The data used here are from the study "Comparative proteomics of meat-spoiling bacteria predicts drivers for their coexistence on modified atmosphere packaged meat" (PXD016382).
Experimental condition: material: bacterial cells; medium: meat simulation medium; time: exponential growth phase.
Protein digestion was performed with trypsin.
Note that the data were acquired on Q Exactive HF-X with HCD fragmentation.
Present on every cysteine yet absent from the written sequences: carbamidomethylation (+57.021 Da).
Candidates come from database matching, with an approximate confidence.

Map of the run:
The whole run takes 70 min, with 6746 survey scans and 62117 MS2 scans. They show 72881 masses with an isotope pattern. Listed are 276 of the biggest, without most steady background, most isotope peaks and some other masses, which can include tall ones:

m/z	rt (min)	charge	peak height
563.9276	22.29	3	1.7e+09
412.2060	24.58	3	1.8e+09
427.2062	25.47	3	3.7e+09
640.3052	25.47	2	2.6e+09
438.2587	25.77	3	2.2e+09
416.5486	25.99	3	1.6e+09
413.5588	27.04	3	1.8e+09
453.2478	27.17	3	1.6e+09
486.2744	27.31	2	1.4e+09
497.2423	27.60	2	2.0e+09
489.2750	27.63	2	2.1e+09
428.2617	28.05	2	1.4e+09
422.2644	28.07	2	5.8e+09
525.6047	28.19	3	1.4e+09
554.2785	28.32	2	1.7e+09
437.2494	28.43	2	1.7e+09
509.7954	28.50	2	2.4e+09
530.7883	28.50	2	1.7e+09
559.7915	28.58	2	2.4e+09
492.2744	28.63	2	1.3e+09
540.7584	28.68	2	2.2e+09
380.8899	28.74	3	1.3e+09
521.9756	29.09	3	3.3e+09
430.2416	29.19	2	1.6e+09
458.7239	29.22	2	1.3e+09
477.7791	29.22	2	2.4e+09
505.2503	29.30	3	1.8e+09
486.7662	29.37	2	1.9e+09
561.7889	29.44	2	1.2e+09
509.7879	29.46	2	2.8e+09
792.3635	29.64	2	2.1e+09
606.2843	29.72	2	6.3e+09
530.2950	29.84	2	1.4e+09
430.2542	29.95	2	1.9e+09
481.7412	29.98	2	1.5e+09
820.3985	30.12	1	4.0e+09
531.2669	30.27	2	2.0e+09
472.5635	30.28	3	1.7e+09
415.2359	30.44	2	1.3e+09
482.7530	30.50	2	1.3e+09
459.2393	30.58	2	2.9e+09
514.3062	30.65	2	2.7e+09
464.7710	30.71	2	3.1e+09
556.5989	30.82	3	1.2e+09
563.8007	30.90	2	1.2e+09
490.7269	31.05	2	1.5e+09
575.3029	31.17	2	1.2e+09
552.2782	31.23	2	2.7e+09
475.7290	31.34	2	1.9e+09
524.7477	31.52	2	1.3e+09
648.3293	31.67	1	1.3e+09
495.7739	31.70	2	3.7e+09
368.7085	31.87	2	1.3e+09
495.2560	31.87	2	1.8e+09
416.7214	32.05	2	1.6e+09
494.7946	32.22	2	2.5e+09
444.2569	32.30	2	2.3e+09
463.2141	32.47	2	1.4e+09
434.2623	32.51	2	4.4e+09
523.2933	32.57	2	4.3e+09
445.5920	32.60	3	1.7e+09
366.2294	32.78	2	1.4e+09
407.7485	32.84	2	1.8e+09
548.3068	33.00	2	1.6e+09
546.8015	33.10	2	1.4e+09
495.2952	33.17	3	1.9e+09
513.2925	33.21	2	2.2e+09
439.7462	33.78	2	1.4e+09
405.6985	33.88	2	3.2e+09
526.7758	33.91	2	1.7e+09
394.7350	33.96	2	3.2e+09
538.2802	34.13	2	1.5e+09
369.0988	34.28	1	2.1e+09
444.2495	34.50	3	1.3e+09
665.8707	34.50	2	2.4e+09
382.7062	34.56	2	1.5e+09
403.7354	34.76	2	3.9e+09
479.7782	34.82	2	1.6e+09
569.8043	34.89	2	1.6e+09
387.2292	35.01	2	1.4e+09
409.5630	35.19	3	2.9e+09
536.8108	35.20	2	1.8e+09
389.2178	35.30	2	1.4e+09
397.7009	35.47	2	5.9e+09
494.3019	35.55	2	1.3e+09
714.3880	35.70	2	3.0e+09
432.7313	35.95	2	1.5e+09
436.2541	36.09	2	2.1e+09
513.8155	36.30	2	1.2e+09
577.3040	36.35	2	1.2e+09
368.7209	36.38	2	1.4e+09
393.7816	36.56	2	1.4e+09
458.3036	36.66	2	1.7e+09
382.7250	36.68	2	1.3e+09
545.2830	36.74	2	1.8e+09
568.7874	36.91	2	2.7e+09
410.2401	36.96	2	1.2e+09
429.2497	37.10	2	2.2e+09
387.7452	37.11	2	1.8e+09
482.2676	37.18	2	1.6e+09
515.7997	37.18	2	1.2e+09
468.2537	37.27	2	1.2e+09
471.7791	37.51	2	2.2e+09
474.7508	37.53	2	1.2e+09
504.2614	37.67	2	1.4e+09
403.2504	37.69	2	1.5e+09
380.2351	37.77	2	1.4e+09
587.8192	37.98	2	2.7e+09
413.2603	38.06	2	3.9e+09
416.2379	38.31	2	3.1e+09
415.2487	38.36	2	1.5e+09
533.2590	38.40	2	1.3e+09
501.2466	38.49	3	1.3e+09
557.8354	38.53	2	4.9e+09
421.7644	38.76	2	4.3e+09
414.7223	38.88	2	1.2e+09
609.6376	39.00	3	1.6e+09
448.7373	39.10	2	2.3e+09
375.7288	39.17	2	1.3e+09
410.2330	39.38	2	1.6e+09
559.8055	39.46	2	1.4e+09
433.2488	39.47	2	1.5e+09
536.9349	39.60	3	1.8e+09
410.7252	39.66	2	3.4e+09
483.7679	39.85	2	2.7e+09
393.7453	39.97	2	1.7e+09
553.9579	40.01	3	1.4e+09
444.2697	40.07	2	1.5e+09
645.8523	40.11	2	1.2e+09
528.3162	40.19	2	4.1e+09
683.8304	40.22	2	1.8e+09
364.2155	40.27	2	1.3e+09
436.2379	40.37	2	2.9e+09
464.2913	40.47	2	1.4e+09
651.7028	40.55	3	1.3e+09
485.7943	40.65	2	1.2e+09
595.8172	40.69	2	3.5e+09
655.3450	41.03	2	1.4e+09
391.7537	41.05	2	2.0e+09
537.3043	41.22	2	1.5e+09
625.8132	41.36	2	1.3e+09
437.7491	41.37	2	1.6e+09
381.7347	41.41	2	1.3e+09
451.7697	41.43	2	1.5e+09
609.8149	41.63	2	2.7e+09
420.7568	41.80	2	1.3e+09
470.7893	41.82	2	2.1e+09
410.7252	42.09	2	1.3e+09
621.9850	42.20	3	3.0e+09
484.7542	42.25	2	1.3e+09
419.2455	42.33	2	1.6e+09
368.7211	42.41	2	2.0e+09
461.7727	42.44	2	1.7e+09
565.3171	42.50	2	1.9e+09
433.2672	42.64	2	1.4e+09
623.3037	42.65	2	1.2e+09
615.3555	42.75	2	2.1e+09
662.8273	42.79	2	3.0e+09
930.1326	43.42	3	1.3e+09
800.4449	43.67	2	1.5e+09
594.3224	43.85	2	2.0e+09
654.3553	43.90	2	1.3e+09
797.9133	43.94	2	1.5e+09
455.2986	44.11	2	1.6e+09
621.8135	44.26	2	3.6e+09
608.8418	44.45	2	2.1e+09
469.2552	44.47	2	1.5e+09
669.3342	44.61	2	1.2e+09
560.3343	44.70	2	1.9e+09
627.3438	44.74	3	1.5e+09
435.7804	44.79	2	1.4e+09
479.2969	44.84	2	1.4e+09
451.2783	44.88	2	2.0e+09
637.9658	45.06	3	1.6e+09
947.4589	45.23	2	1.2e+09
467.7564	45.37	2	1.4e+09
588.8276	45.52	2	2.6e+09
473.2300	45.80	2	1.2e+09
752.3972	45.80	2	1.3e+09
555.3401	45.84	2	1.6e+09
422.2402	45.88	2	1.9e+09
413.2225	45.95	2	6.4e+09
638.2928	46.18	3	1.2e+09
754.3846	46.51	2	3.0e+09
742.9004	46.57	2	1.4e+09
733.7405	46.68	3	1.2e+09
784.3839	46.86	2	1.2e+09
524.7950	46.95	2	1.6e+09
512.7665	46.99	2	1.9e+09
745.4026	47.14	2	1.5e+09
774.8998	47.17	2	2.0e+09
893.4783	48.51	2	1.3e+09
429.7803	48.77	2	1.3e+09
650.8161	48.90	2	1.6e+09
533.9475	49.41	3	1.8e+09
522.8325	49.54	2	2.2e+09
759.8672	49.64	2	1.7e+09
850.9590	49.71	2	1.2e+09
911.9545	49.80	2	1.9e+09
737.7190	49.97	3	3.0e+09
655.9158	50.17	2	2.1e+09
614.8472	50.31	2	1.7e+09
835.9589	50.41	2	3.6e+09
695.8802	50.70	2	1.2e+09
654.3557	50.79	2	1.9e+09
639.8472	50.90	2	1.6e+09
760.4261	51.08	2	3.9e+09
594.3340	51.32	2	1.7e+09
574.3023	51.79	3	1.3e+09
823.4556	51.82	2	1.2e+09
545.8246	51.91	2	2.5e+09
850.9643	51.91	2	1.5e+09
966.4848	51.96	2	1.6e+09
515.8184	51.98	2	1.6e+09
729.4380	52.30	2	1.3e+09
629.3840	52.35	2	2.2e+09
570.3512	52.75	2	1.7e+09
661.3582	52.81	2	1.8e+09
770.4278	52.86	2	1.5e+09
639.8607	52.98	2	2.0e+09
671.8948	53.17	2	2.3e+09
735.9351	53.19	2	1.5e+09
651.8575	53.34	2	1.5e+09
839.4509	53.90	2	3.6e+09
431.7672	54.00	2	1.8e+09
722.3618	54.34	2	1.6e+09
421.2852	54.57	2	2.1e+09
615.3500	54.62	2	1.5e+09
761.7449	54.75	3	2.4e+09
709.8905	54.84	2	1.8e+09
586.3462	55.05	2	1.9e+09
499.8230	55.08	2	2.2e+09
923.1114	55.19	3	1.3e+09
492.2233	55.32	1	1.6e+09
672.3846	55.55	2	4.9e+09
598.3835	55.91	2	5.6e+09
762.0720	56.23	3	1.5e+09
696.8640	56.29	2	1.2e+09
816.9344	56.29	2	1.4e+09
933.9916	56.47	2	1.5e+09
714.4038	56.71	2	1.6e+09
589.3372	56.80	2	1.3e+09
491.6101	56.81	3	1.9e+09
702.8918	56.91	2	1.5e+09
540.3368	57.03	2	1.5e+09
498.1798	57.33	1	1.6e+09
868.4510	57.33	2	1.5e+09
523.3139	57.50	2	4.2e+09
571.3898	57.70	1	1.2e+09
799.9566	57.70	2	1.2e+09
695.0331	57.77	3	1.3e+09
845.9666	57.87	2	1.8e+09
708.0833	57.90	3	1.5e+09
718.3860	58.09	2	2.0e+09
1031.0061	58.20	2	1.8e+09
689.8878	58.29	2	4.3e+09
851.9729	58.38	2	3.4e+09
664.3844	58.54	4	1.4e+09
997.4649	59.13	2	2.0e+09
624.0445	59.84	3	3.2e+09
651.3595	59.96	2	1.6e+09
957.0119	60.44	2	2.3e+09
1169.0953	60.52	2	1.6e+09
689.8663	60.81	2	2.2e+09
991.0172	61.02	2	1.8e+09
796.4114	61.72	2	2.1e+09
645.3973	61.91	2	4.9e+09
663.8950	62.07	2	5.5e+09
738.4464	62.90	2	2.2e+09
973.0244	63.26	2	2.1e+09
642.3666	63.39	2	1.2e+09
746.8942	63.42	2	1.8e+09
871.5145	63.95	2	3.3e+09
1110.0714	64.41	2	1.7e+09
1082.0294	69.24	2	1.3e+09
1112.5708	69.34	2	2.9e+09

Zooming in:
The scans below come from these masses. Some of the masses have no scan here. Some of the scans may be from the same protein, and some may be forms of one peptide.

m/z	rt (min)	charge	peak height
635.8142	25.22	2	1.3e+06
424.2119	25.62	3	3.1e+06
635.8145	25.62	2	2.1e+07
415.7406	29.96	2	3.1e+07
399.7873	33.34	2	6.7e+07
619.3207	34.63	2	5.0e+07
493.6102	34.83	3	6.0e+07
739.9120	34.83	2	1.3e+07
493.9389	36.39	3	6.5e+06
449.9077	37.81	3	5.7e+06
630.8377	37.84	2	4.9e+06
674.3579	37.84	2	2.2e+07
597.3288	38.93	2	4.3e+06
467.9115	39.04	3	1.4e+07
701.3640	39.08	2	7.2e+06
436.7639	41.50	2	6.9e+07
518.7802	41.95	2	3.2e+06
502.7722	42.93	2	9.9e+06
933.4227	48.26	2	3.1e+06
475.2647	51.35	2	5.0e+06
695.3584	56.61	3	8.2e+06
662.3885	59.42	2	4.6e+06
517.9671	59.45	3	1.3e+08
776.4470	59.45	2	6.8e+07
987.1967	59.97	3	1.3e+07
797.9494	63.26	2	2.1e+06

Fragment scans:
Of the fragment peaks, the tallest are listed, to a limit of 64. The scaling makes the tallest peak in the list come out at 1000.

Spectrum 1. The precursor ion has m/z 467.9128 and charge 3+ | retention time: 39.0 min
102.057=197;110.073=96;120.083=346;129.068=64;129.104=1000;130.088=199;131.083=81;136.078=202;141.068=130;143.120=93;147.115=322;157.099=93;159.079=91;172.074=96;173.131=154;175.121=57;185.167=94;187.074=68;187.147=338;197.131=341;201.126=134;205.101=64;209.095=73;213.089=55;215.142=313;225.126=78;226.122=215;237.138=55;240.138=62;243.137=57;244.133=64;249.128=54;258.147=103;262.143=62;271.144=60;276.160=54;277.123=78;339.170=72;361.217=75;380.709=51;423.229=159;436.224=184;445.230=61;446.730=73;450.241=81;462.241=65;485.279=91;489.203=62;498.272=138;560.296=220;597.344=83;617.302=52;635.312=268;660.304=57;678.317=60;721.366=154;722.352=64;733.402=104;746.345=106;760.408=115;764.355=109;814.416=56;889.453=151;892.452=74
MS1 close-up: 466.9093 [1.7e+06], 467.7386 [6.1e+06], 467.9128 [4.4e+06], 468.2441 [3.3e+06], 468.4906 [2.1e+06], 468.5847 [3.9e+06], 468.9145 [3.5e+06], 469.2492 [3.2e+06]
Fragment annotation:
147.115 → y1 +K
262.143 → y2 +D
361.217 → y3 +V
498.272 → y4 +H
597.344 → y5 +V
760.408 → y6 +Y
380.709 → y6++
889.453 → y7 +E
445.230 → y7++
243.137 → b2 +EL
129.104 → y1-H2O
130.088 → y1-NH3
244.133 → y2-H2O
436.224 → y7-H2O++
225.126 → b2-H2O
339.170 → b3-H2O
102.057 → a1
215.142 → a2
462.241 → p-NH3+++
271.144 → int. NGV
110.073 → immonium H
136.078 → immonium Y
Candidates, best first:
1. ELNGVEYVHVDK (prob. 0.99)
Protein: Glycine--tRNA ligase beta subunit (glyS, A0A7Z8G3R4)
Likely also present: ADKFESAGGIKEPDFEK (4+), giving b2 187.074, y2 276.160, y3 423.229, y5 635.312, b6 678.317, y6 764.355, y7 892.452

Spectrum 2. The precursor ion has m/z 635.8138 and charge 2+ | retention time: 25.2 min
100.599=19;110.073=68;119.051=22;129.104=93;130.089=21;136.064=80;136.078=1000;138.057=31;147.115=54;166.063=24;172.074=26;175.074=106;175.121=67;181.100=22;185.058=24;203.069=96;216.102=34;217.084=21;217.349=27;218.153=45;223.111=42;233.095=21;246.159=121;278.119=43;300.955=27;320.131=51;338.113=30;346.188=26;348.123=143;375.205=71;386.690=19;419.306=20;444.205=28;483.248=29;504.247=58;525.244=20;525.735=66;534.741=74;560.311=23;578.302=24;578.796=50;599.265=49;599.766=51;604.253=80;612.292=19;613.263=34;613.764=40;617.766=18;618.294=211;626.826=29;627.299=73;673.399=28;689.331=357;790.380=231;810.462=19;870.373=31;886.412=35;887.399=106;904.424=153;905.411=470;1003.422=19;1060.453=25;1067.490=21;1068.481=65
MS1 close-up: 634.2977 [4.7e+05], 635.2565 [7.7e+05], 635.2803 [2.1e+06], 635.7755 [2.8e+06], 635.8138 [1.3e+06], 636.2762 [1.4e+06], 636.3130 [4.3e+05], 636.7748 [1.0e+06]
Fragment annotation:
147.115 → y1 +K
218.153 → y2 +A
560.311 → y5 +ENV
673.399 → y6 +I
810.462 → y7 +H
578.796 → y11++
172.074 → b2 +NG
129.104 → y1-H2O
130.089 → y1-NH3
627.299 → p-NH3++
110.073 → immonium H
Candidates, best first:
1. NGN[+0.9840]SSHIENVAK (prob. 0.50)
2. N[+0.9840]GNSSHIENVAK (prob. 0.30)
Too few site-determining ions to place the modification firmly.
Protein: Glycine--tRNA ligase beta subunit (glyS, A0A7Z8G3R4), if the peptide is right

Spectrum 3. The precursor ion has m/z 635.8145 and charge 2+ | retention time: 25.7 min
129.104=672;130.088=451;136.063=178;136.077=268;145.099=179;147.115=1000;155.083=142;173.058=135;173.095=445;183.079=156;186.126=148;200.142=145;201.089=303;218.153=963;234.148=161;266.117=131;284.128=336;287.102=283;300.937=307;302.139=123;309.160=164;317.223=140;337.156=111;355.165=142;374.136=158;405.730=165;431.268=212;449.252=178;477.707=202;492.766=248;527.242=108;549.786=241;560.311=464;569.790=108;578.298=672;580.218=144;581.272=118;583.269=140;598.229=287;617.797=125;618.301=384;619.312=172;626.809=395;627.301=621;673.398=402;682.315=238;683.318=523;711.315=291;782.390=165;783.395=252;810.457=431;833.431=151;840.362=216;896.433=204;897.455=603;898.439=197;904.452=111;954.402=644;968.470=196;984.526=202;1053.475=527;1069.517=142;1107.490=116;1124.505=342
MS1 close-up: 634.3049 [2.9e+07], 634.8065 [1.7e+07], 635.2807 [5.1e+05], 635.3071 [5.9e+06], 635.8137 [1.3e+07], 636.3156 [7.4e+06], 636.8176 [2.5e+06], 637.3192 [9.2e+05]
Fragment annotation:
147.115 → y1 +K
218.153 → y2 +A
317.223 → y3 +V
431.268 → y4 +N
560.311 → y5 +E
673.398 → y6 +I
810.457 → y7 +H
405.730 → y7++
449.252 → y8++ +S
984.526 → y9 +S
492.766 → y9++
549.786 → y10++ +N
578.298 → y11++ +G
173.058 → b2 +N[+0.9840]G
287.102 → b3 +N
374.136 → b4 +S
598.229 → b6 +SH
711.315 → b7 +I
840.362 → b8 +E
954.402 → b9 +N
477.707 → b9++
1053.475 → b10 +V
527.242 → b10++
1124.505 → b11 +A
129.104 → y1-H2O
130.088 → y1-NH3
200.142 → y2-H2O
569.790 → y11-NH3++
580.218 → b6-H2O
1107.490 → b11-NH3
683.318 → a7
626.809 → p-H2O++
627.301 → p-NH3++
Candidates, best first:
1. N[+0.9840]GNSSHIENVAK (prob. 0.99)
Protein: Glycine--tRNA ligase beta subunit (glyS, A0A7Z8G3R4)

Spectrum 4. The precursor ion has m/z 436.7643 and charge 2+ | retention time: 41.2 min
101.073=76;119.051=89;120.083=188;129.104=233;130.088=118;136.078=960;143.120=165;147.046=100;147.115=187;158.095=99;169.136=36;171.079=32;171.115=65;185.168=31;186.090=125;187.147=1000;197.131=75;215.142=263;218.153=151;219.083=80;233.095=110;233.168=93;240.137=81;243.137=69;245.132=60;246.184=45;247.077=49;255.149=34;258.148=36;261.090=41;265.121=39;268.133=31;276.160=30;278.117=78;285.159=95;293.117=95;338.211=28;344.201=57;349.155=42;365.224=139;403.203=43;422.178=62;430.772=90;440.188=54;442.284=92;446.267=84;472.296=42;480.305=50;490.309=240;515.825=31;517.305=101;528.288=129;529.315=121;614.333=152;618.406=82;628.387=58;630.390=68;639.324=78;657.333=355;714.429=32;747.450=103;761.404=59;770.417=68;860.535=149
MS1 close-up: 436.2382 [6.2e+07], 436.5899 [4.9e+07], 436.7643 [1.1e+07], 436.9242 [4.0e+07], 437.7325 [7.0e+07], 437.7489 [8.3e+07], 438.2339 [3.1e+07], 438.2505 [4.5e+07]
Fragment annotation:
147.115 → y1 +K
276.160 → y2 +E
446.267 → y4 +GI
517.305 → y5 +A
630.390 → y6 +L
243.137 → b2 +EI
129.104 → y1-H2O
130.088 → y1-NH3
258.148 → y2-H2O
338.211 → b3-H2O
215.142 → a2
Candidates, best first:
1. EILAGIEK (prob. 0.90)
Protein: Glycine--tRNA ligase beta subunit (glyS, A0A7Z8G3R4)
Likely also present: YNAVLEKPFVK (3+), giving y2 246.184, b2 278.117, b3 349.155, y4 490.309, y5 618.406, y6 747.450, y7 860.535

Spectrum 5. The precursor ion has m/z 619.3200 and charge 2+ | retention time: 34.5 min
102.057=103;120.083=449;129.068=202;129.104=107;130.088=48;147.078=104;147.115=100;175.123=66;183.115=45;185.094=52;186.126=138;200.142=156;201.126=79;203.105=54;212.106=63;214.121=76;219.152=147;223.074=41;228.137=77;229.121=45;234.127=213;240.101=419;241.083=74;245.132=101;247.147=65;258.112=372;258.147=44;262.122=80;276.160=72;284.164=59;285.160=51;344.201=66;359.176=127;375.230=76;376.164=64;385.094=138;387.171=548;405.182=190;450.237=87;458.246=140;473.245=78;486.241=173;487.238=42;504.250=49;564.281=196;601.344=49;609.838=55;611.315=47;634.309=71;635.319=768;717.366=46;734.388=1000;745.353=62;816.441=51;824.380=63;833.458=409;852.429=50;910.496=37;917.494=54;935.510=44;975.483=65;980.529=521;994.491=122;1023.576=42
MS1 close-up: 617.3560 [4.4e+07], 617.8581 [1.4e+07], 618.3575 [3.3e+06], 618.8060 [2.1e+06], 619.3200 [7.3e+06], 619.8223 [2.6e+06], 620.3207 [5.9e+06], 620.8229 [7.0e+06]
Fragment annotation:
175.123 → y1 +R
450.237 → y4 +SST
564.281 → y5 +N
635.319 → y6 +A
734.388 → y7 +V
833.458 → y8 +V
980.529 → y9 +F
258.112 → b2 +EQ
405.182 → b3 +F
504.250 → b4 +V
717.366 → y7-NH3
240.101 → b2-H2O
241.083 → b2-NH3
387.171 → b3-H2O
486.241 → b4-H2O
102.057 → a1
219.152 → int. FV-CO
247.147 → int. FV
285.160 → int. VAN
120.083 → immonium F
Candidates, best first:
1. EQFVVANSSTR (prob. 0.99)
Protein: Glycine--tRNA ligase beta subunit (glyS, A0A7Z8G3R4)

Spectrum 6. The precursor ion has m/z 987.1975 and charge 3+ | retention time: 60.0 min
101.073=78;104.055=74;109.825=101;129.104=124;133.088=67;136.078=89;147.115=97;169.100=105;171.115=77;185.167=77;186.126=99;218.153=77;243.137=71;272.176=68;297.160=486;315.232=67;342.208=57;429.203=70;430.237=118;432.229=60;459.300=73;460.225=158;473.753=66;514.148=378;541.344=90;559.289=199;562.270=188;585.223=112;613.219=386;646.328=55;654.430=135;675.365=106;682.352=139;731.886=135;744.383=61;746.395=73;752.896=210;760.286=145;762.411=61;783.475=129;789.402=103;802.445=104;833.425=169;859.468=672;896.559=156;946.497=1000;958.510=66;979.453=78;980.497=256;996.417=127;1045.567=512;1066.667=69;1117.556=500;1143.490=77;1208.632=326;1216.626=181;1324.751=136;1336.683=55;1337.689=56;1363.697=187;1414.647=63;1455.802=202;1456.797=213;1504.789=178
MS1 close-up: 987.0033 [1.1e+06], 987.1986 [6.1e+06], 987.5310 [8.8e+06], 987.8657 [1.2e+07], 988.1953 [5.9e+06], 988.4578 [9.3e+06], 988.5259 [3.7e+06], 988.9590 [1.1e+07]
Fragment annotation:
147.115 → y1 +K
218.153 → y2 +A
459.300 → y4 +QL
762.411 → y7 +SSE
859.468 → y8 +P
430.237 → y8++
946.497 → y9 +S
473.753 → y9++
1045.567 → y10 +V
1208.632 → y11 +Y
1336.683 → y12 +Q
1504.789 → y14 +PA
752.896 → y14++
541.344 → b5
654.430 → b6 +L
783.475 → b7 +E
896.559 → b8 +I
1066.667 → b10 +GL
1324.751 → b12 +EE
1455.802 → b13 +M
129.104 → y1-H2O
744.383 → y14-NH3++
297.160 → b3-H2O
169.100 → int. PA
171.115 → int. IG
243.137 → int. LE
342.208 → int. DLL
429.203 → int. GLEE
460.225 → int. PAQY
646.328 → int. PAQYVS
101.073 → immonium Q
104.055 → immonium M
136.078 → immonium Y
1337.689 → y12 isotope
1456.797 → b13 isotope
Candidates, best first:
1. AKDLLLEIGLEEMPAQYVSPSSEQLAK (prob. 0.99)
Protein: Glycine--tRNA ligase beta subunit (glyS, A0A7Z8G3R4)

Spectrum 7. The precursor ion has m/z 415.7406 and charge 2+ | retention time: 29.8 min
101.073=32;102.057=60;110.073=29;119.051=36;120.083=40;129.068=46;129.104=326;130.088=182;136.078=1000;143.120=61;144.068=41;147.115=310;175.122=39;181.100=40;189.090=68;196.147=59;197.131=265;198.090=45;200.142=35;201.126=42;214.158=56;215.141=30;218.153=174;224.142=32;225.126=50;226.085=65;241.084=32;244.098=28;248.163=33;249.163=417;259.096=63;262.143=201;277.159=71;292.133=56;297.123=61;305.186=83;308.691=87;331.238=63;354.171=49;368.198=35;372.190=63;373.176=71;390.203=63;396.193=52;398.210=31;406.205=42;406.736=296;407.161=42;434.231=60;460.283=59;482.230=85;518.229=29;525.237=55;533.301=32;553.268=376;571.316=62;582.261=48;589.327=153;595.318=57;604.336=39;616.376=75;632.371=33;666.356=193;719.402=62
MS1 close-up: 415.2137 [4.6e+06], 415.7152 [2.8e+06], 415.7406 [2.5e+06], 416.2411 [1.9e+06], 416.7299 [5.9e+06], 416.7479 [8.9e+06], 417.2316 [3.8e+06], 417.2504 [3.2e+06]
Fragment annotation:
147.115 → y1 +K
218.153 → y2 +A
331.238 → y3 +I
460.283 → y4 +E
589.327 → y5 +E
129.104 → y1-H2O
130.088 → y1-NH3
200.142 → y2-H2O
201.126 → y2-NH3
571.316 → y5-H2O
224.142 → b2-H2O
225.126 → b2-NH3
354.171 → b3-NH3
482.230 → b4-H2O
595.318 → b5-H2O
666.356 → b6-H2O
101.073 → a1
214.158 → a2
406.736 → p-H2O++
102.057 → immonium E
Candidates, best first:
1. QIEEIAK (prob. 0.95)
Protein: Glycine--tRNA ligase beta subunit (glyS, A0A7Z8G3R4)

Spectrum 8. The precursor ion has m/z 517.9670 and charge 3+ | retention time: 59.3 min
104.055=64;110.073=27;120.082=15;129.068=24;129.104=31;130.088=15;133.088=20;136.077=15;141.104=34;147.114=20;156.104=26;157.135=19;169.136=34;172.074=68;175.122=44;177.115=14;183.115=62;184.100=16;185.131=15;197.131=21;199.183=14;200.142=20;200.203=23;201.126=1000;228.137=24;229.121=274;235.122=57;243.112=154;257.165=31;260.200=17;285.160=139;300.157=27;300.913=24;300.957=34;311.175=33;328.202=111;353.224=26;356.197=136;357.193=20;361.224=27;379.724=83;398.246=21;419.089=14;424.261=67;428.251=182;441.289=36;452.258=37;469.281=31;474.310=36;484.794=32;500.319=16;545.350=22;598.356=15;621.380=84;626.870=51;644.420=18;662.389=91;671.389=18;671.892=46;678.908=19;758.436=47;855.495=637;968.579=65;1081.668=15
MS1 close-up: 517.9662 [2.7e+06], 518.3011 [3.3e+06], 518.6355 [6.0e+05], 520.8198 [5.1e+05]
Fragment annotation:
175.122 → y1 +R
361.224 → y3 +SV
474.310 → y4 +I
621.380 → y5 +F
758.436 → y6 +H
379.724 → y6++
855.495 → y7 +P
428.251 → y7++
968.579 → y8 +L
484.794 → y8++
1081.668 → y9 +L
598.356 → y10++ +N
626.870 → y11++ +G
662.389 → y12++ +A
229.121 → b2 +DL
300.157 → b3 +A
257.165 → y2-NH3
201.126 → a2
129.068 → int. AG
157.135 → int. LA-CO
172.074 → int. GN
185.131 → int. LA
200.142 → int. NL-CO
228.137 → int. NL
235.122 → int. PH
243.112 → int. AGN
285.160 → int. GNL
356.197 → int. LAGN
398.246 → int. GNLL
110.073 → immonium H
120.082 → immonium F
Candidates, best first:
1. DLAGNLLPHFISVR (prob. 0.99)
Protein: Glycine--tRNA ligase beta subunit (glyS, A0A7Z8G3R4)

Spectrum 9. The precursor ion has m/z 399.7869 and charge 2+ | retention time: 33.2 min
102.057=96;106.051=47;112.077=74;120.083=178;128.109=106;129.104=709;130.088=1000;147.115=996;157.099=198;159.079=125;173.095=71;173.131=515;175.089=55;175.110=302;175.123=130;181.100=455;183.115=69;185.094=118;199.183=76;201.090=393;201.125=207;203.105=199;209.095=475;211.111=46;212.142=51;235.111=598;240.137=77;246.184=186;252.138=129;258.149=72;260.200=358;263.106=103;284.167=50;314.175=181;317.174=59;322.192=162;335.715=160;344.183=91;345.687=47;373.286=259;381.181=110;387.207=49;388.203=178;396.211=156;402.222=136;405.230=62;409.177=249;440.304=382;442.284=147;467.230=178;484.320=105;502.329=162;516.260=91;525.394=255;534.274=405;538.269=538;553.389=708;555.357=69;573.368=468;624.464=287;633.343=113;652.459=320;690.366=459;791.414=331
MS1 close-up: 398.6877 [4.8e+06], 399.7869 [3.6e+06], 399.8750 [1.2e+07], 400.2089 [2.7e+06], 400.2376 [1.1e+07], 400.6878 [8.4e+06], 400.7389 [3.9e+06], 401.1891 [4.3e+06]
Fragment annotation:
147.115 → y1 +K
246.184 → y2 +V
440.304 → b4
553.389 → b5 +I
652.459 → b6 +V
129.104 → y1-H2O
130.088 → y1-NH3
212.142 → b4-NH3++
525.394 → a5
624.464 → a6
Candidates, best first:
1. RLAVIVK (prob. 0.80)
Protein: Glycine--tRNA ligase beta subunit (glyS, A0A7Z8G3R4), if the peptide is right

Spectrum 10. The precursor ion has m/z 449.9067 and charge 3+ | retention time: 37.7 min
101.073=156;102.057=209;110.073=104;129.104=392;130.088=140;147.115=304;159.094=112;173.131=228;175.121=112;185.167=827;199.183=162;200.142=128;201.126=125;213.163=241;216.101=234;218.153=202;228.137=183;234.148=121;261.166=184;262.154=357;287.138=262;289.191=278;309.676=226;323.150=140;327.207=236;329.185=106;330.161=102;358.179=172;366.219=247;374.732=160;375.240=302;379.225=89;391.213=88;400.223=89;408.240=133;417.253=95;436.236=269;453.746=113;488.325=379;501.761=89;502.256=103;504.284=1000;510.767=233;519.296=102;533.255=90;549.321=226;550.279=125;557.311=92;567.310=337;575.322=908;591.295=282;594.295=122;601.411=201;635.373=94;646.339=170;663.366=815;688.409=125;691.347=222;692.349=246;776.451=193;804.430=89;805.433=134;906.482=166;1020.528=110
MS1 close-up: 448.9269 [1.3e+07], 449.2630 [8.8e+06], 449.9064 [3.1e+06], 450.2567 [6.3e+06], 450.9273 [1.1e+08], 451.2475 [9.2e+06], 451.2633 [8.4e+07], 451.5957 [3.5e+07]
Fragment annotation:
147.115 → y1 +K
234.148 → y2 +S
591.295 → y5 +GNW
130.088 → y1-NH3
287.138 → y5-H2O++
159.094 → immonium W
Candidates, best first:
1. KIALDSEGNWSK (prob. 0.90)
Protein: Glycine--tRNA ligase beta subunit (glyS, A0A7Z8G3R4)

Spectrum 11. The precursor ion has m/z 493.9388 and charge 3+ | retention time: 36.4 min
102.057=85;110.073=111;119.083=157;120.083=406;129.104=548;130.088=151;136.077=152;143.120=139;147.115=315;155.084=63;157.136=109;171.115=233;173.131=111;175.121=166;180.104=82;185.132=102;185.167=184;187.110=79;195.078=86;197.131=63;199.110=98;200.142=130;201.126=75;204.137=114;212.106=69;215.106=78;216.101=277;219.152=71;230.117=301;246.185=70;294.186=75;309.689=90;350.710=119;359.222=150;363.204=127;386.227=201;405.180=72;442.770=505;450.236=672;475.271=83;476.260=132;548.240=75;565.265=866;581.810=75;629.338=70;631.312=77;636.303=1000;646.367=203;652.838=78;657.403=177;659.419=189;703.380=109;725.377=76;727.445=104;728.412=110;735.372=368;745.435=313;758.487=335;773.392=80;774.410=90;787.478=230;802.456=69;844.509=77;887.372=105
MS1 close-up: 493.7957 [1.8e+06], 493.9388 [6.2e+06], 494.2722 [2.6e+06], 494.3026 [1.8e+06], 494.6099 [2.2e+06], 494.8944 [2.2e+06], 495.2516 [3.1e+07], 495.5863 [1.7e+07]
Fragment annotation:
175.121 → y1 +R
363.204 → y3 +ST
450.236 → y4 +S
565.265 → y5 +N[+0.9840]
636.303 → y6 +A
735.372 → y7 +V
646.367 → b5
745.435 → b6 +V
844.509 → b7 +V
548.240 → y5-NH3
629.338 → b5-NH3
728.412 → b6-NH3
405.180 → int. EQF
102.057 → immonium E
120.083 → immonium F
Candidates, best first:
1. LKEQFVVAN[+0.9840]SSTR (prob. 0.98)
Protein: Glycine--tRNA ligase beta subunit (glyS, A0A7Z8G3R4)

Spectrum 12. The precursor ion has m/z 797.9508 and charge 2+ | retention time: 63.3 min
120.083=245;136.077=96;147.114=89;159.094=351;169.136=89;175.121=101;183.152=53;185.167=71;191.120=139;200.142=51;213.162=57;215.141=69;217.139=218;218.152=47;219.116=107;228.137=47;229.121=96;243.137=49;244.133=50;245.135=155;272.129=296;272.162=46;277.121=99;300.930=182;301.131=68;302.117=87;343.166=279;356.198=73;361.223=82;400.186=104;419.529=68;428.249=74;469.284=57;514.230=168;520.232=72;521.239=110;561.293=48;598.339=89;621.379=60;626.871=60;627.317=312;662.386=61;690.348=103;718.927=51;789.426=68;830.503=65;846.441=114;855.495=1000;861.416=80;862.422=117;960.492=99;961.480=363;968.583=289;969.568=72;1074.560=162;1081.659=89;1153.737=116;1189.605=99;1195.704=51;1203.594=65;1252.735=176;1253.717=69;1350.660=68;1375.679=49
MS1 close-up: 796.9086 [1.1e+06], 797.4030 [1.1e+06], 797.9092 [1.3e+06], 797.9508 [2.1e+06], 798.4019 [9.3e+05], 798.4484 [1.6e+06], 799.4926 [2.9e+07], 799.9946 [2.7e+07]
Relative to scan 8, the neutral mass is about 43.01 Da heavier. Recurring here: scan 8's y3, y5, y7, y7++, y8, y9, y11++ and y12++. Shifted by that mass: that scan's b2 to 272.129, b3 to 343.166.
Fragment annotation:
175.121 → y1 +R
361.223 → y3 +SV
621.379 → y5 +FI
855.495 → y7 +PH
428.249 → y7++
968.583 → y8 +L
1081.659 → y9 +L
1195.704 → y10 +N
1252.735 → y11 +G
626.871 → y11++
662.386 → y12++ +A
718.927 → y13++ +L
272.129 → b2 +[+43.0058]-DL
343.166 → b3 +A
400.186 → b4 +G
514.230 → b5 +N
627.317 → b6 +L
561.293 → b10++
244.133 → a2
789.426 → p-NH3++
200.142 → int. NL-CO
228.137 → int. NL
356.198 → int. LAGN
120.083 → immonium F
Candidates, best first:
1. [+43.0058]-DLAGNLLPHFISVR (prob. 0.85)
Protein: Glycine--tRNA ligase beta subunit (glyS, A0A7Z8G3R4)

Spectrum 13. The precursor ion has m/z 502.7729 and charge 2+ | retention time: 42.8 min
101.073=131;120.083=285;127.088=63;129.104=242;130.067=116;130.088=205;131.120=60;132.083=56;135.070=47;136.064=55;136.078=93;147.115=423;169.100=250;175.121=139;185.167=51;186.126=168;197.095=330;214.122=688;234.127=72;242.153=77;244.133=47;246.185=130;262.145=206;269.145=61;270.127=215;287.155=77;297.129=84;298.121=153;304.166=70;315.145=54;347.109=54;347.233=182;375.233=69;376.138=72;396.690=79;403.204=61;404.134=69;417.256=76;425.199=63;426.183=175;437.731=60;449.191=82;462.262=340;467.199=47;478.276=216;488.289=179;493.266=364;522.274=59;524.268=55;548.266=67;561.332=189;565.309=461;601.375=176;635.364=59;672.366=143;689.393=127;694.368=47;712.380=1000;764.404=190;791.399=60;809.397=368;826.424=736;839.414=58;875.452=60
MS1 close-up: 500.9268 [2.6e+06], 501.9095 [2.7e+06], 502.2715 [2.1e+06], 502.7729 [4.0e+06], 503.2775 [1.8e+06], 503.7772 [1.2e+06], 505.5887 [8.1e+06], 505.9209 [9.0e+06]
Fragment annotation:
147.115 → y1 +K
262.145 → y2 +D
375.233 → y3 +L
462.262 → y4 +S
561.332 → y5 +V
689.393 → y6 +Q
315.145 → b2 +QW
129.104 → y1-H2O
130.088 → y1-NH3
244.133 → y2-H2O
672.366 → y6-NH3
298.121 → b2-NH3
425.199 → b3-H2O
426.183 → b3-NH3
524.268 → b4-H2O
839.414 → b7-H2O
101.073 → a1
287.155 → a2
493.266 → p-H2O++
Candidates, best first:
1. QWQVSLDK as its M+1 isotope (prob. 0.99)
Protein: Glycine--tRNA ligase beta subunit (glyS, A0A7Z8G3R4)

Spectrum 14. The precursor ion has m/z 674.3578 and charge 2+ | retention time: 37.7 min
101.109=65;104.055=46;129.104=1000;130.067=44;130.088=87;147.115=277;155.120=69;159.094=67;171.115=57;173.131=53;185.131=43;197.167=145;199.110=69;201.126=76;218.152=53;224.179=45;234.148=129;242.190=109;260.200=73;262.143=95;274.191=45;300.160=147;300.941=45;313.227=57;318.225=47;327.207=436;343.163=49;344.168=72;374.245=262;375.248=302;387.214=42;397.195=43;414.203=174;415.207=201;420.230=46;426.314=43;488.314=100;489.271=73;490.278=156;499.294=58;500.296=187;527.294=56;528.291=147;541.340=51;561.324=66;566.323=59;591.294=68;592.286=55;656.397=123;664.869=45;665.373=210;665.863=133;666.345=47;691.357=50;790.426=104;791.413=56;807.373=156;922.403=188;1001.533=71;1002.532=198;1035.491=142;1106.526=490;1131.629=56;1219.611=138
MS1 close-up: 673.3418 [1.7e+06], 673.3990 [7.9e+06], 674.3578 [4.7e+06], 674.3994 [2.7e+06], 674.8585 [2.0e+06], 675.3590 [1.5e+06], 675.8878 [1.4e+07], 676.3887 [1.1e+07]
The same neutral mass as scan 10, at another charge and at about the same time. The peaks in common include that scan's y1, y2 and y5.
Fragment annotation:
147.115 → y1 +K
234.148 → y2 +S
420.230 → y3 +W
591.294 → y5 +GN
807.373 → y7 +SE
922.403 → y8 +D
1035.491 → y9 +L
1106.526 → y10 +A
1219.611 → y11 +I
242.190 → b2 +KI
313.227 → b3 +A
426.314 → b4 +L
541.340 → b5 +D
129.104 → y1-H2O
130.088 → y1-NH3
224.179 → b2-H2O
101.109 → a1
300.160 → int. ALD
159.094 → immonium W
Candidates, best first:
1. KIALDSEGNWSK (prob. 0.99)
Protein: Glycine--tRNA ligase beta subunit (glyS, A0A7Z8G3R4)

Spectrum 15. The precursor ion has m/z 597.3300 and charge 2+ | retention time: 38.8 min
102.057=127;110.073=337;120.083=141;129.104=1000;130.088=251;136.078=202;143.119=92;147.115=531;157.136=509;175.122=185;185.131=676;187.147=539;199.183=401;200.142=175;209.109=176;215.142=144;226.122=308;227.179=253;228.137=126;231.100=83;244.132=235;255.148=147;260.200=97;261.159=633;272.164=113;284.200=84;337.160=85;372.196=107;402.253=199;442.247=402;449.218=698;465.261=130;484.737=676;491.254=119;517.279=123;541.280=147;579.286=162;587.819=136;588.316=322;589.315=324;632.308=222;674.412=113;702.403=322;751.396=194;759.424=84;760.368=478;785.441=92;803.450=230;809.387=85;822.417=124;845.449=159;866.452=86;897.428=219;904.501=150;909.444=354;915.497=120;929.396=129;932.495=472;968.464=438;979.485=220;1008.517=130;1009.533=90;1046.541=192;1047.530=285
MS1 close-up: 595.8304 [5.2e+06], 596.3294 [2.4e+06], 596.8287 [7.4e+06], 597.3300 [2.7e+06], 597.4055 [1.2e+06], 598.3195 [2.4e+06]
Fragment annotation:
147.115 → y1 +K
261.159 → y2 +N
491.254 → y4 +TE
442.247 → b4
589.315 → b5 +F
702.403 → b6 +L
803.450 → b7 +T
932.495 → b8 +E
1046.541 → b9 +N
129.104 → y1-H2O
130.088 → y1-NH3
244.132 → y2-NH3
372.196 → y3-H2O
785.441 → b7-H2O
674.412 → a6
904.501 → a8
587.819 → p-H2O++
588.316 → p-NH3++
102.057 → immonium E
120.083 → immonium F
Candidates, best first:
1. RVADFLTENK as its M+1 isotope (prob. 0.99)
Protein: Glycine--tRNA ligase beta subunit (glyS, A0A7Z8G3R4)

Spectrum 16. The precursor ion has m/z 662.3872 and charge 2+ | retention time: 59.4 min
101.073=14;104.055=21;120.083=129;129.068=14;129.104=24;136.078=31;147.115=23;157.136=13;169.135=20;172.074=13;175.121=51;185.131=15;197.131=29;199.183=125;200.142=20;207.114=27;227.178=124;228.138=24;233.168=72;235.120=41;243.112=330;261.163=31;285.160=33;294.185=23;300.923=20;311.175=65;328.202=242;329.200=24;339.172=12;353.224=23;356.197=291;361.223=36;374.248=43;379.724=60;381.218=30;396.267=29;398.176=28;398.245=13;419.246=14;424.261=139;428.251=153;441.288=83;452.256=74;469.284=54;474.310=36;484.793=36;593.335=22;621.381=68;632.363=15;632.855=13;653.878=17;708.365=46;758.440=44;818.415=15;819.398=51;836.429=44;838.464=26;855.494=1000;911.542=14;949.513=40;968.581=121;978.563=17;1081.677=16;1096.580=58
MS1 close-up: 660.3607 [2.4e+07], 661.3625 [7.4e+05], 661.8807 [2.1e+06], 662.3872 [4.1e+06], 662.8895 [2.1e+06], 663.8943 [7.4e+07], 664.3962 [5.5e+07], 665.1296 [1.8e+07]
Relative to scan 8, the neutral mass is about 228.12 Da lighter. The two peak together, so the shorter may have broken off the longer in the ion source. Recurring here: that scan's y4, y5, y6, y6++, y7, y7++, y8 and y8++.
Fragment annotation:
175.121 → y1 +R
361.223 → y3 +SV
474.310 → y4 +I
621.381 → y5 +F
758.440 → y6 +H
379.724 → y6++
855.494 → y7 +P
428.251 → y7++
968.581 → y8 +L
484.793 → y8++
129.068 → b2 +AG
243.112 → b3 +N
356.197 → b4 +L
469.284 → b5 +L
838.464 → y7-NH3
419.246 → y7-H2O++
339.172 → b4-NH3
452.256 → b5-NH3
101.073 → a2
328.202 → a4
441.288 → a5
653.878 → p-NH3++
172.074 → int. GN
199.183 → int. LL-CO
200.142 → int. NL-CO
227.178 → int. LL
228.138 → int. NL
233.168 → int. FI-CO
235.120 → int. PH
261.163 → int. FI
285.160 → int. GNL
398.245 → int. GNLL
120.083 → immonium F
Candidates, best first:
1. AGNLLPHFISVR (prob. 0.99)
Protein: Glycine--tRNA ligase beta subunit (glyS, A0A7Z8G3R4)

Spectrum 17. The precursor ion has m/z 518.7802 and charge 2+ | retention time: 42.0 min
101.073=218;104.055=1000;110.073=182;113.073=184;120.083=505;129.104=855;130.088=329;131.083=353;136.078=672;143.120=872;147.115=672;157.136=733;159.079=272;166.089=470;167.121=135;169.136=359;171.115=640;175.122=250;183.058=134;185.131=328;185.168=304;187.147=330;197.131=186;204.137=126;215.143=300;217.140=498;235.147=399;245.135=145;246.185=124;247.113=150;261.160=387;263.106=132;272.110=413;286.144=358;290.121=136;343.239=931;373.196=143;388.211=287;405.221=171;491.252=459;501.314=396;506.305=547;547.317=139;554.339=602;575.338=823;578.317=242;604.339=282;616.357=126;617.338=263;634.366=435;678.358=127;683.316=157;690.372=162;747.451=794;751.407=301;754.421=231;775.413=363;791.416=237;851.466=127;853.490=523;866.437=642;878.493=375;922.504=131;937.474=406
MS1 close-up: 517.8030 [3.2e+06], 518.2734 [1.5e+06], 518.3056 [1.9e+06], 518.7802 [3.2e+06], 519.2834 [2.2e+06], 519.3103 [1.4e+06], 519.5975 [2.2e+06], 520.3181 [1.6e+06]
Fragment annotation:
147.115 → y1 +K
261.160 → y2 +N
491.252 → y4 +TE
604.339 → y5 +L
751.407 → y6 +F
866.437 → y7 +D
937.474 → y8 +A
171.115 → b2 +VA
286.144 → b3 +D
129.104 → y1-H2O
130.088 → y1-NH3
143.120 → a2
120.083 → immonium F
Candidates, best first:
1. VADFLTENK (prob. 0.90)
Protein: Glycine--tRNA ligase beta subunit (glyS, A0A7Z8G3R4)
Likely also present: GTMLQYPVK (2+), giving b2 159.079, y2 246.185, b3 290.121, y3 343.239, y4 506.305, y5 634.366, y6 747.451, y7 878.493

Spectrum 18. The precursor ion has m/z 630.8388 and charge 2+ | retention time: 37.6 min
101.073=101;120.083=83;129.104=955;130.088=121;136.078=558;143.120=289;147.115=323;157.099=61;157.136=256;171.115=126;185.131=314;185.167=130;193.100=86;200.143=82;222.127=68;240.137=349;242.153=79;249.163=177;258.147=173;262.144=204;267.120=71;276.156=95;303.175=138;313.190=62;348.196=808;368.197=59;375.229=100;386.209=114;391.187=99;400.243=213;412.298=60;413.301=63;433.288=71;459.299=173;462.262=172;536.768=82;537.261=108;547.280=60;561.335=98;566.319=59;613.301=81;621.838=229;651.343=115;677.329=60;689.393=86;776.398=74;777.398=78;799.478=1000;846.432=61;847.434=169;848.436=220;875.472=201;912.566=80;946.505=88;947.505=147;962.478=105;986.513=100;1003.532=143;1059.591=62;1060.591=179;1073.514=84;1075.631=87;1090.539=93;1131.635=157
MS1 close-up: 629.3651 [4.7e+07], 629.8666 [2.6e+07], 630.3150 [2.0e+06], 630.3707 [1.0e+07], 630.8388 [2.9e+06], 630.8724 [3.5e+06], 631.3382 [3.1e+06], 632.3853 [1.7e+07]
Fragment annotation:
147.115 → y1 +K
262.144 → y2 +D
375.229 → y3 +L
462.262 → y4 +S
561.335 → y5 +V
689.393 → y6 +Q
875.472 → y7 +W
1003.532 → y8 +Q
1131.635 → y9 +K
566.319 → y9++
258.147 → b2 +EK
386.209 → b3 +Q
129.104 → y1-H2O
130.088 → y1-NH3
986.513 → y8-NH3
240.137 → b2-H2O
368.197 → b3-H2O
621.838 → p-H2O++
101.073 → immonium Q
Candidates, best first:
1. EKQWQVSLDK (prob. 0.99)
Protein: Glycine--tRNA ligase beta subunit (glyS, A0A7Z8G3R4)

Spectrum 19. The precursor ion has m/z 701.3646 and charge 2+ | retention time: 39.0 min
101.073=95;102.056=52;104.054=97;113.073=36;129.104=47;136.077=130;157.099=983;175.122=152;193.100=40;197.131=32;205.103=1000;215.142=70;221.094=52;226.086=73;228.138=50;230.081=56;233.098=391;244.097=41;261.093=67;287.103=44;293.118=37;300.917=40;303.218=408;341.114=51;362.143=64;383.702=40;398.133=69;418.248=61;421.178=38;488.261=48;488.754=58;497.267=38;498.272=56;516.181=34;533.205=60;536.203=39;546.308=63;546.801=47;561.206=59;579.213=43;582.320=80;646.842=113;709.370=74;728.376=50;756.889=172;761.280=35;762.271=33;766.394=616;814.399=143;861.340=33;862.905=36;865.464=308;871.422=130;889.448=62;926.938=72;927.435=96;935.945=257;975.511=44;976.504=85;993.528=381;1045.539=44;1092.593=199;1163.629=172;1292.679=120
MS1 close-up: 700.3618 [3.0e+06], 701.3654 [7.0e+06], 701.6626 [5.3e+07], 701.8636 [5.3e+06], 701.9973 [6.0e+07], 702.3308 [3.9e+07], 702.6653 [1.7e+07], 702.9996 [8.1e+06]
Fragment annotation:
498.272 → y4
889.448 → y7 +EYV
1045.539 → y9 +GV
871.422 → y7-H2O
102.056 → a1
215.142 → a2
136.077 → immonium Y
Candidates, best first:
1. ELNGVEYVHVDK (prob. 0.90)
Protein: Glycine--tRNA ligase beta subunit (glyS, A0A7Z8G3R4)

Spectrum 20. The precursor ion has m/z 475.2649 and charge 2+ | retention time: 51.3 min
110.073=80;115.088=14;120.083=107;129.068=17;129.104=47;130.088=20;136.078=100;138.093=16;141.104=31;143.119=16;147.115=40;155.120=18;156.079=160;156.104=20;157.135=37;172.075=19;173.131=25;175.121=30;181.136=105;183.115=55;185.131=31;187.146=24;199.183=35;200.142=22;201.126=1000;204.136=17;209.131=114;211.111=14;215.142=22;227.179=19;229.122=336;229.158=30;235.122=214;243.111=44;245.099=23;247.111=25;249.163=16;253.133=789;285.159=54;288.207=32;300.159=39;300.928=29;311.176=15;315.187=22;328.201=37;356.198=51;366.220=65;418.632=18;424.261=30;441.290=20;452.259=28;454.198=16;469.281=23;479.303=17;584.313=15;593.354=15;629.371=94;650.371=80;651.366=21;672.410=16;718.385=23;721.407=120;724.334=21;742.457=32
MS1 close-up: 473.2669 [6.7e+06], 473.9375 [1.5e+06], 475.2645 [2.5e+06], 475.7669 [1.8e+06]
Relative to scan 8, this peptide measures about 602.36 Da lighter. Shared peaks include scan 8's b2 and b3. Moved by the same mass: that scan's y7 to 253.133 (y2 here), y8 to 366.220 (y3 here), y9 to 479.303 (y4 here).
Fragment annotation:
156.079 → y1 +H
253.133 → y2 +P
366.220 → y3 +L
479.303 → y4 +L
593.354 → y5 +N
650.371 → y6 +G
721.407 → y7 +A
229.122 → b2 +DL
300.159 → b3 +A
584.313 → b6 +GNL
235.122 → y2-H2O
211.111 → b2-H2O
454.198 → b5-NH3
201.126 → a2
129.068 → int. AG
157.135 → int. LA-CO
172.075 → int. GN
185.131 → int. LA
199.183 → int. LL-CO
227.179 → int. LL
243.111 → int. AGN
285.159 → int. GNL
356.198 → int. LAGN
110.073 → immonium H
Candidates, best first:
1. DLAGNLLPH (prob. 0.99)
Protein: Glycine--tRNA ligase beta subunit (glyS, A0A7Z8G3R4)

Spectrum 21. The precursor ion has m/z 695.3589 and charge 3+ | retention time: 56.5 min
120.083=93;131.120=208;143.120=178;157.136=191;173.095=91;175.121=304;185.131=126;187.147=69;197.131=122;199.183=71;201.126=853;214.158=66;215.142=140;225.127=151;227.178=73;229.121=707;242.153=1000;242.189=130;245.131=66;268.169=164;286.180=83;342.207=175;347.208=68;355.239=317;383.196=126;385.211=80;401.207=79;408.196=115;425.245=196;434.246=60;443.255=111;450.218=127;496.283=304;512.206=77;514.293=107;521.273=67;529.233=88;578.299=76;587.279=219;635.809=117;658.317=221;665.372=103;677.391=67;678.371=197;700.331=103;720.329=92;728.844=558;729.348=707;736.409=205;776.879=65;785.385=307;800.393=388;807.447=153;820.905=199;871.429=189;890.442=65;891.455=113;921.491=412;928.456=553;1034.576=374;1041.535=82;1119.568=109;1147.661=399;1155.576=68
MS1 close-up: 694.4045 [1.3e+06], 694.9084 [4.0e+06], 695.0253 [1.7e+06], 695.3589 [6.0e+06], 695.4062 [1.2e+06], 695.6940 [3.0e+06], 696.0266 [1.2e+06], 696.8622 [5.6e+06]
Fragment annotation: nothing assigned
Candidates, best first: unknown

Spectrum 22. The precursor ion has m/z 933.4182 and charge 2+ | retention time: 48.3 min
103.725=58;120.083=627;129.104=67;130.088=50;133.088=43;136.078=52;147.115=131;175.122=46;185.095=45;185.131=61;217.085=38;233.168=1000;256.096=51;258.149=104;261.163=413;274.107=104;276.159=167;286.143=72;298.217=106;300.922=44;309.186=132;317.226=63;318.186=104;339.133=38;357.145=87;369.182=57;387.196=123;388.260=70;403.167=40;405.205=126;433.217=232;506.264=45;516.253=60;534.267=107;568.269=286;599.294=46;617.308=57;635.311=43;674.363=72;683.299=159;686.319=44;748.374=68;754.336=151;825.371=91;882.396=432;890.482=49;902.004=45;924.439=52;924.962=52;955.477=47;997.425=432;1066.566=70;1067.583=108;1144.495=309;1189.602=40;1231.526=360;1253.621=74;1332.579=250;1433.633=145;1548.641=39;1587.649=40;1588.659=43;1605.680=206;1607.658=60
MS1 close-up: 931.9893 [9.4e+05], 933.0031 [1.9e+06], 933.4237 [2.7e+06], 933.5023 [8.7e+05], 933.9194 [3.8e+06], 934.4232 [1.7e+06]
Fragment annotation:
147.115 → y1 +K
276.159 → y2 +E
405.205 → y3 +E
568.269 → y4 +Y
683.299 → y5 +D
754.336 → y6 +A
825.371 → y7 +A
882.396 → y8 +G
997.425 → y9 +N[+0.9840]
1144.495 → y10 +F
1231.526 → y11 +S
1332.579 → y12 +T
1433.633 → y13 +T
1605.680 → y15 +GD
261.163 → b2 +FL
318.186 → b3 +G
433.217 → b4 +D
534.267 → b5 +T
635.311 → b6 +T
129.104 → y1-H2O
130.088 → y1-NH3
258.149 → y2-H2O
387.196 → y3-H2O
1588.659 → y15-NH3
516.253 → b5-H2O
617.308 → b6-H2O
233.168 → a2
506.264 → a5
217.085 → int. DT
256.096 → int. GDT-H2O
274.107 → int. GDT
286.143 → int. LGD
120.083 → immonium F
136.078 → immonium Y
Candidates, best first:
1. FLGDTTSFN[+0.9840]GAADYEEK (prob. 0.99)
Protein: Glycine--tRNA ligase beta subunit (glyS, A0A7Z8G3R4)

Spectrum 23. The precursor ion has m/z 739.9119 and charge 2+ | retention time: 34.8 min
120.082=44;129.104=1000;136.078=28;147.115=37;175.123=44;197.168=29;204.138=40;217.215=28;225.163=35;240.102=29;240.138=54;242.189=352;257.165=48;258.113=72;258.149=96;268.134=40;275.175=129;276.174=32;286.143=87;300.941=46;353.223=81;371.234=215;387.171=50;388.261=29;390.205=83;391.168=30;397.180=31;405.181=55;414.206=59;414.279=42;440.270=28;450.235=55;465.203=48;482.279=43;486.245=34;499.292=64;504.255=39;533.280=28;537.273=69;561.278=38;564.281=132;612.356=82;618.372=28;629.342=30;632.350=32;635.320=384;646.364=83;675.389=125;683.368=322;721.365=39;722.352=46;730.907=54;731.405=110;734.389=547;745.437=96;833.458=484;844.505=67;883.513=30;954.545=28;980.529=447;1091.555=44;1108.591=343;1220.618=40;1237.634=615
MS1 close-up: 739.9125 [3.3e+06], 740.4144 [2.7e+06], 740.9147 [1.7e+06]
Compared with scan 11, this peptide measures about 0.99 Da lighter. The peaks in common include that scan's b5, b6, b7, y1 and y4. Moved by the same mass: scan 11's y5 to 564.281, y6 to 635.320, y7 to 734.389.
Fragment annotation:
175.123 → y1 +R
276.174 → y2 +T
450.235 → y4 +SS
564.281 → y5 +N
635.320 → y6 +A
734.389 → y7 +V
833.458 → y8 +V
980.529 → y9 +F
1108.591 → y10 +Q
1237.634 → y11 +E
683.368 → y12++ +K
242.189 → b2 +LK
371.234 → b3 +E
499.292 → b4 +Q
646.364 → b5 +F
745.437 → b6 +V
844.505 → b7 +V
1091.555 → y10-NH3
1220.618 → y11-NH3
225.163 → b2-NH3
353.223 → b3-H2O
629.342 → b5-NH3
618.372 → a5
730.907 → p-H2O++
731.405 → p-NH3++
240.102 → int. EQ-H2O
240.138 → int. KE-H2O
258.113 → int. EQ
258.149 → int. KE
387.171 → int. EQF-H2O
405.181 → int. EQF
504.255 → int. EQFV
533.280 → int. KEQF
120.082 → immonium F
Candidates, best first:
1. LKEQFVVANSSTR (prob. 0.99)
Protein: Glycine--tRNA ligase beta subunit (glyS, A0A7Z8G3R4)

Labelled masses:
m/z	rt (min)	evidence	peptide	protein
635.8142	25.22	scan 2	NGN[+0.9840]SSHIENVAK (only a guess)	glyS, if the peptide is right
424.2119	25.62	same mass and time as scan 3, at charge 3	N[+0.9840]GNSSHIENVAK	glyS
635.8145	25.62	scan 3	N[+0.9840]GNSSHIENVAK	glyS
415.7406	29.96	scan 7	QIEEIAK	glyS
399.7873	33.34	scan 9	RLAVIVK (uncertain)	glyS, if the peptide is right
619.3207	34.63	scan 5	EQFVVANSSTR	glyS
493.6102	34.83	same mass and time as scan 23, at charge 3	LKEQFVVANSSTR	glyS
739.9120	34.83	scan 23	LKEQFVVANSSTR	glyS
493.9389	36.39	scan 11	LKEQFVVAN[+0.9840]SSTR	glyS
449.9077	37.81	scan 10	KIALDSEGNWSK	glyS
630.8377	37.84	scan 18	EKQWQVSLDK	glyS
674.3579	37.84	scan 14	KIALDSEGNWSK	glyS
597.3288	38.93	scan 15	RVADFLTENK as its M+1 isotope	glyS
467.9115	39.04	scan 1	ELNGVEYVHVDK	glyS
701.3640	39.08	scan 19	ELNGVEYVHVDK	glyS
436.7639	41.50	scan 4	EILAGIEK	glyS
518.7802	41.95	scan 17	VADFLTENK	glyS
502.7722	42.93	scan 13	QWQVSLDK as its M+1 isotope	glyS
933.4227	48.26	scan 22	FLGDTTSFN[+0.9840]GAADYEEK	glyS
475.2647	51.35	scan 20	DLAGNLLPH	glyS
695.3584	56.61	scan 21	unlabelled	-
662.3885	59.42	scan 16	AGNLLPHFISVR	glyS
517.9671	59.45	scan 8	DLAGNLLPHFISVR	glyS
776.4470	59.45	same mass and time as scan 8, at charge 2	DLAGNLLPHFISVR	glyS
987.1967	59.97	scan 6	AKDLLLEIGLEEMPAQYVSPSSEQLAK	glyS
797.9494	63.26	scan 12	[+43.0058]-DLAGNLLPHFISVR	glyS

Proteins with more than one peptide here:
- Scans 1, 3, 4, 5, 6, 7, 8, 10, 11, 12, 13, 14, 15, 16, 17, 18, 19, 20, 22 and 23: 16 peptides of Glycine--tRNA ligase beta subunit (glyS, A0A7Z8G3R4). These scans cover residues 2-38, 77-88, 108-119, 128-135, 189-218, 225-241 and 288-313 of its 694 residues. Scans 2 and 9 may belong here too.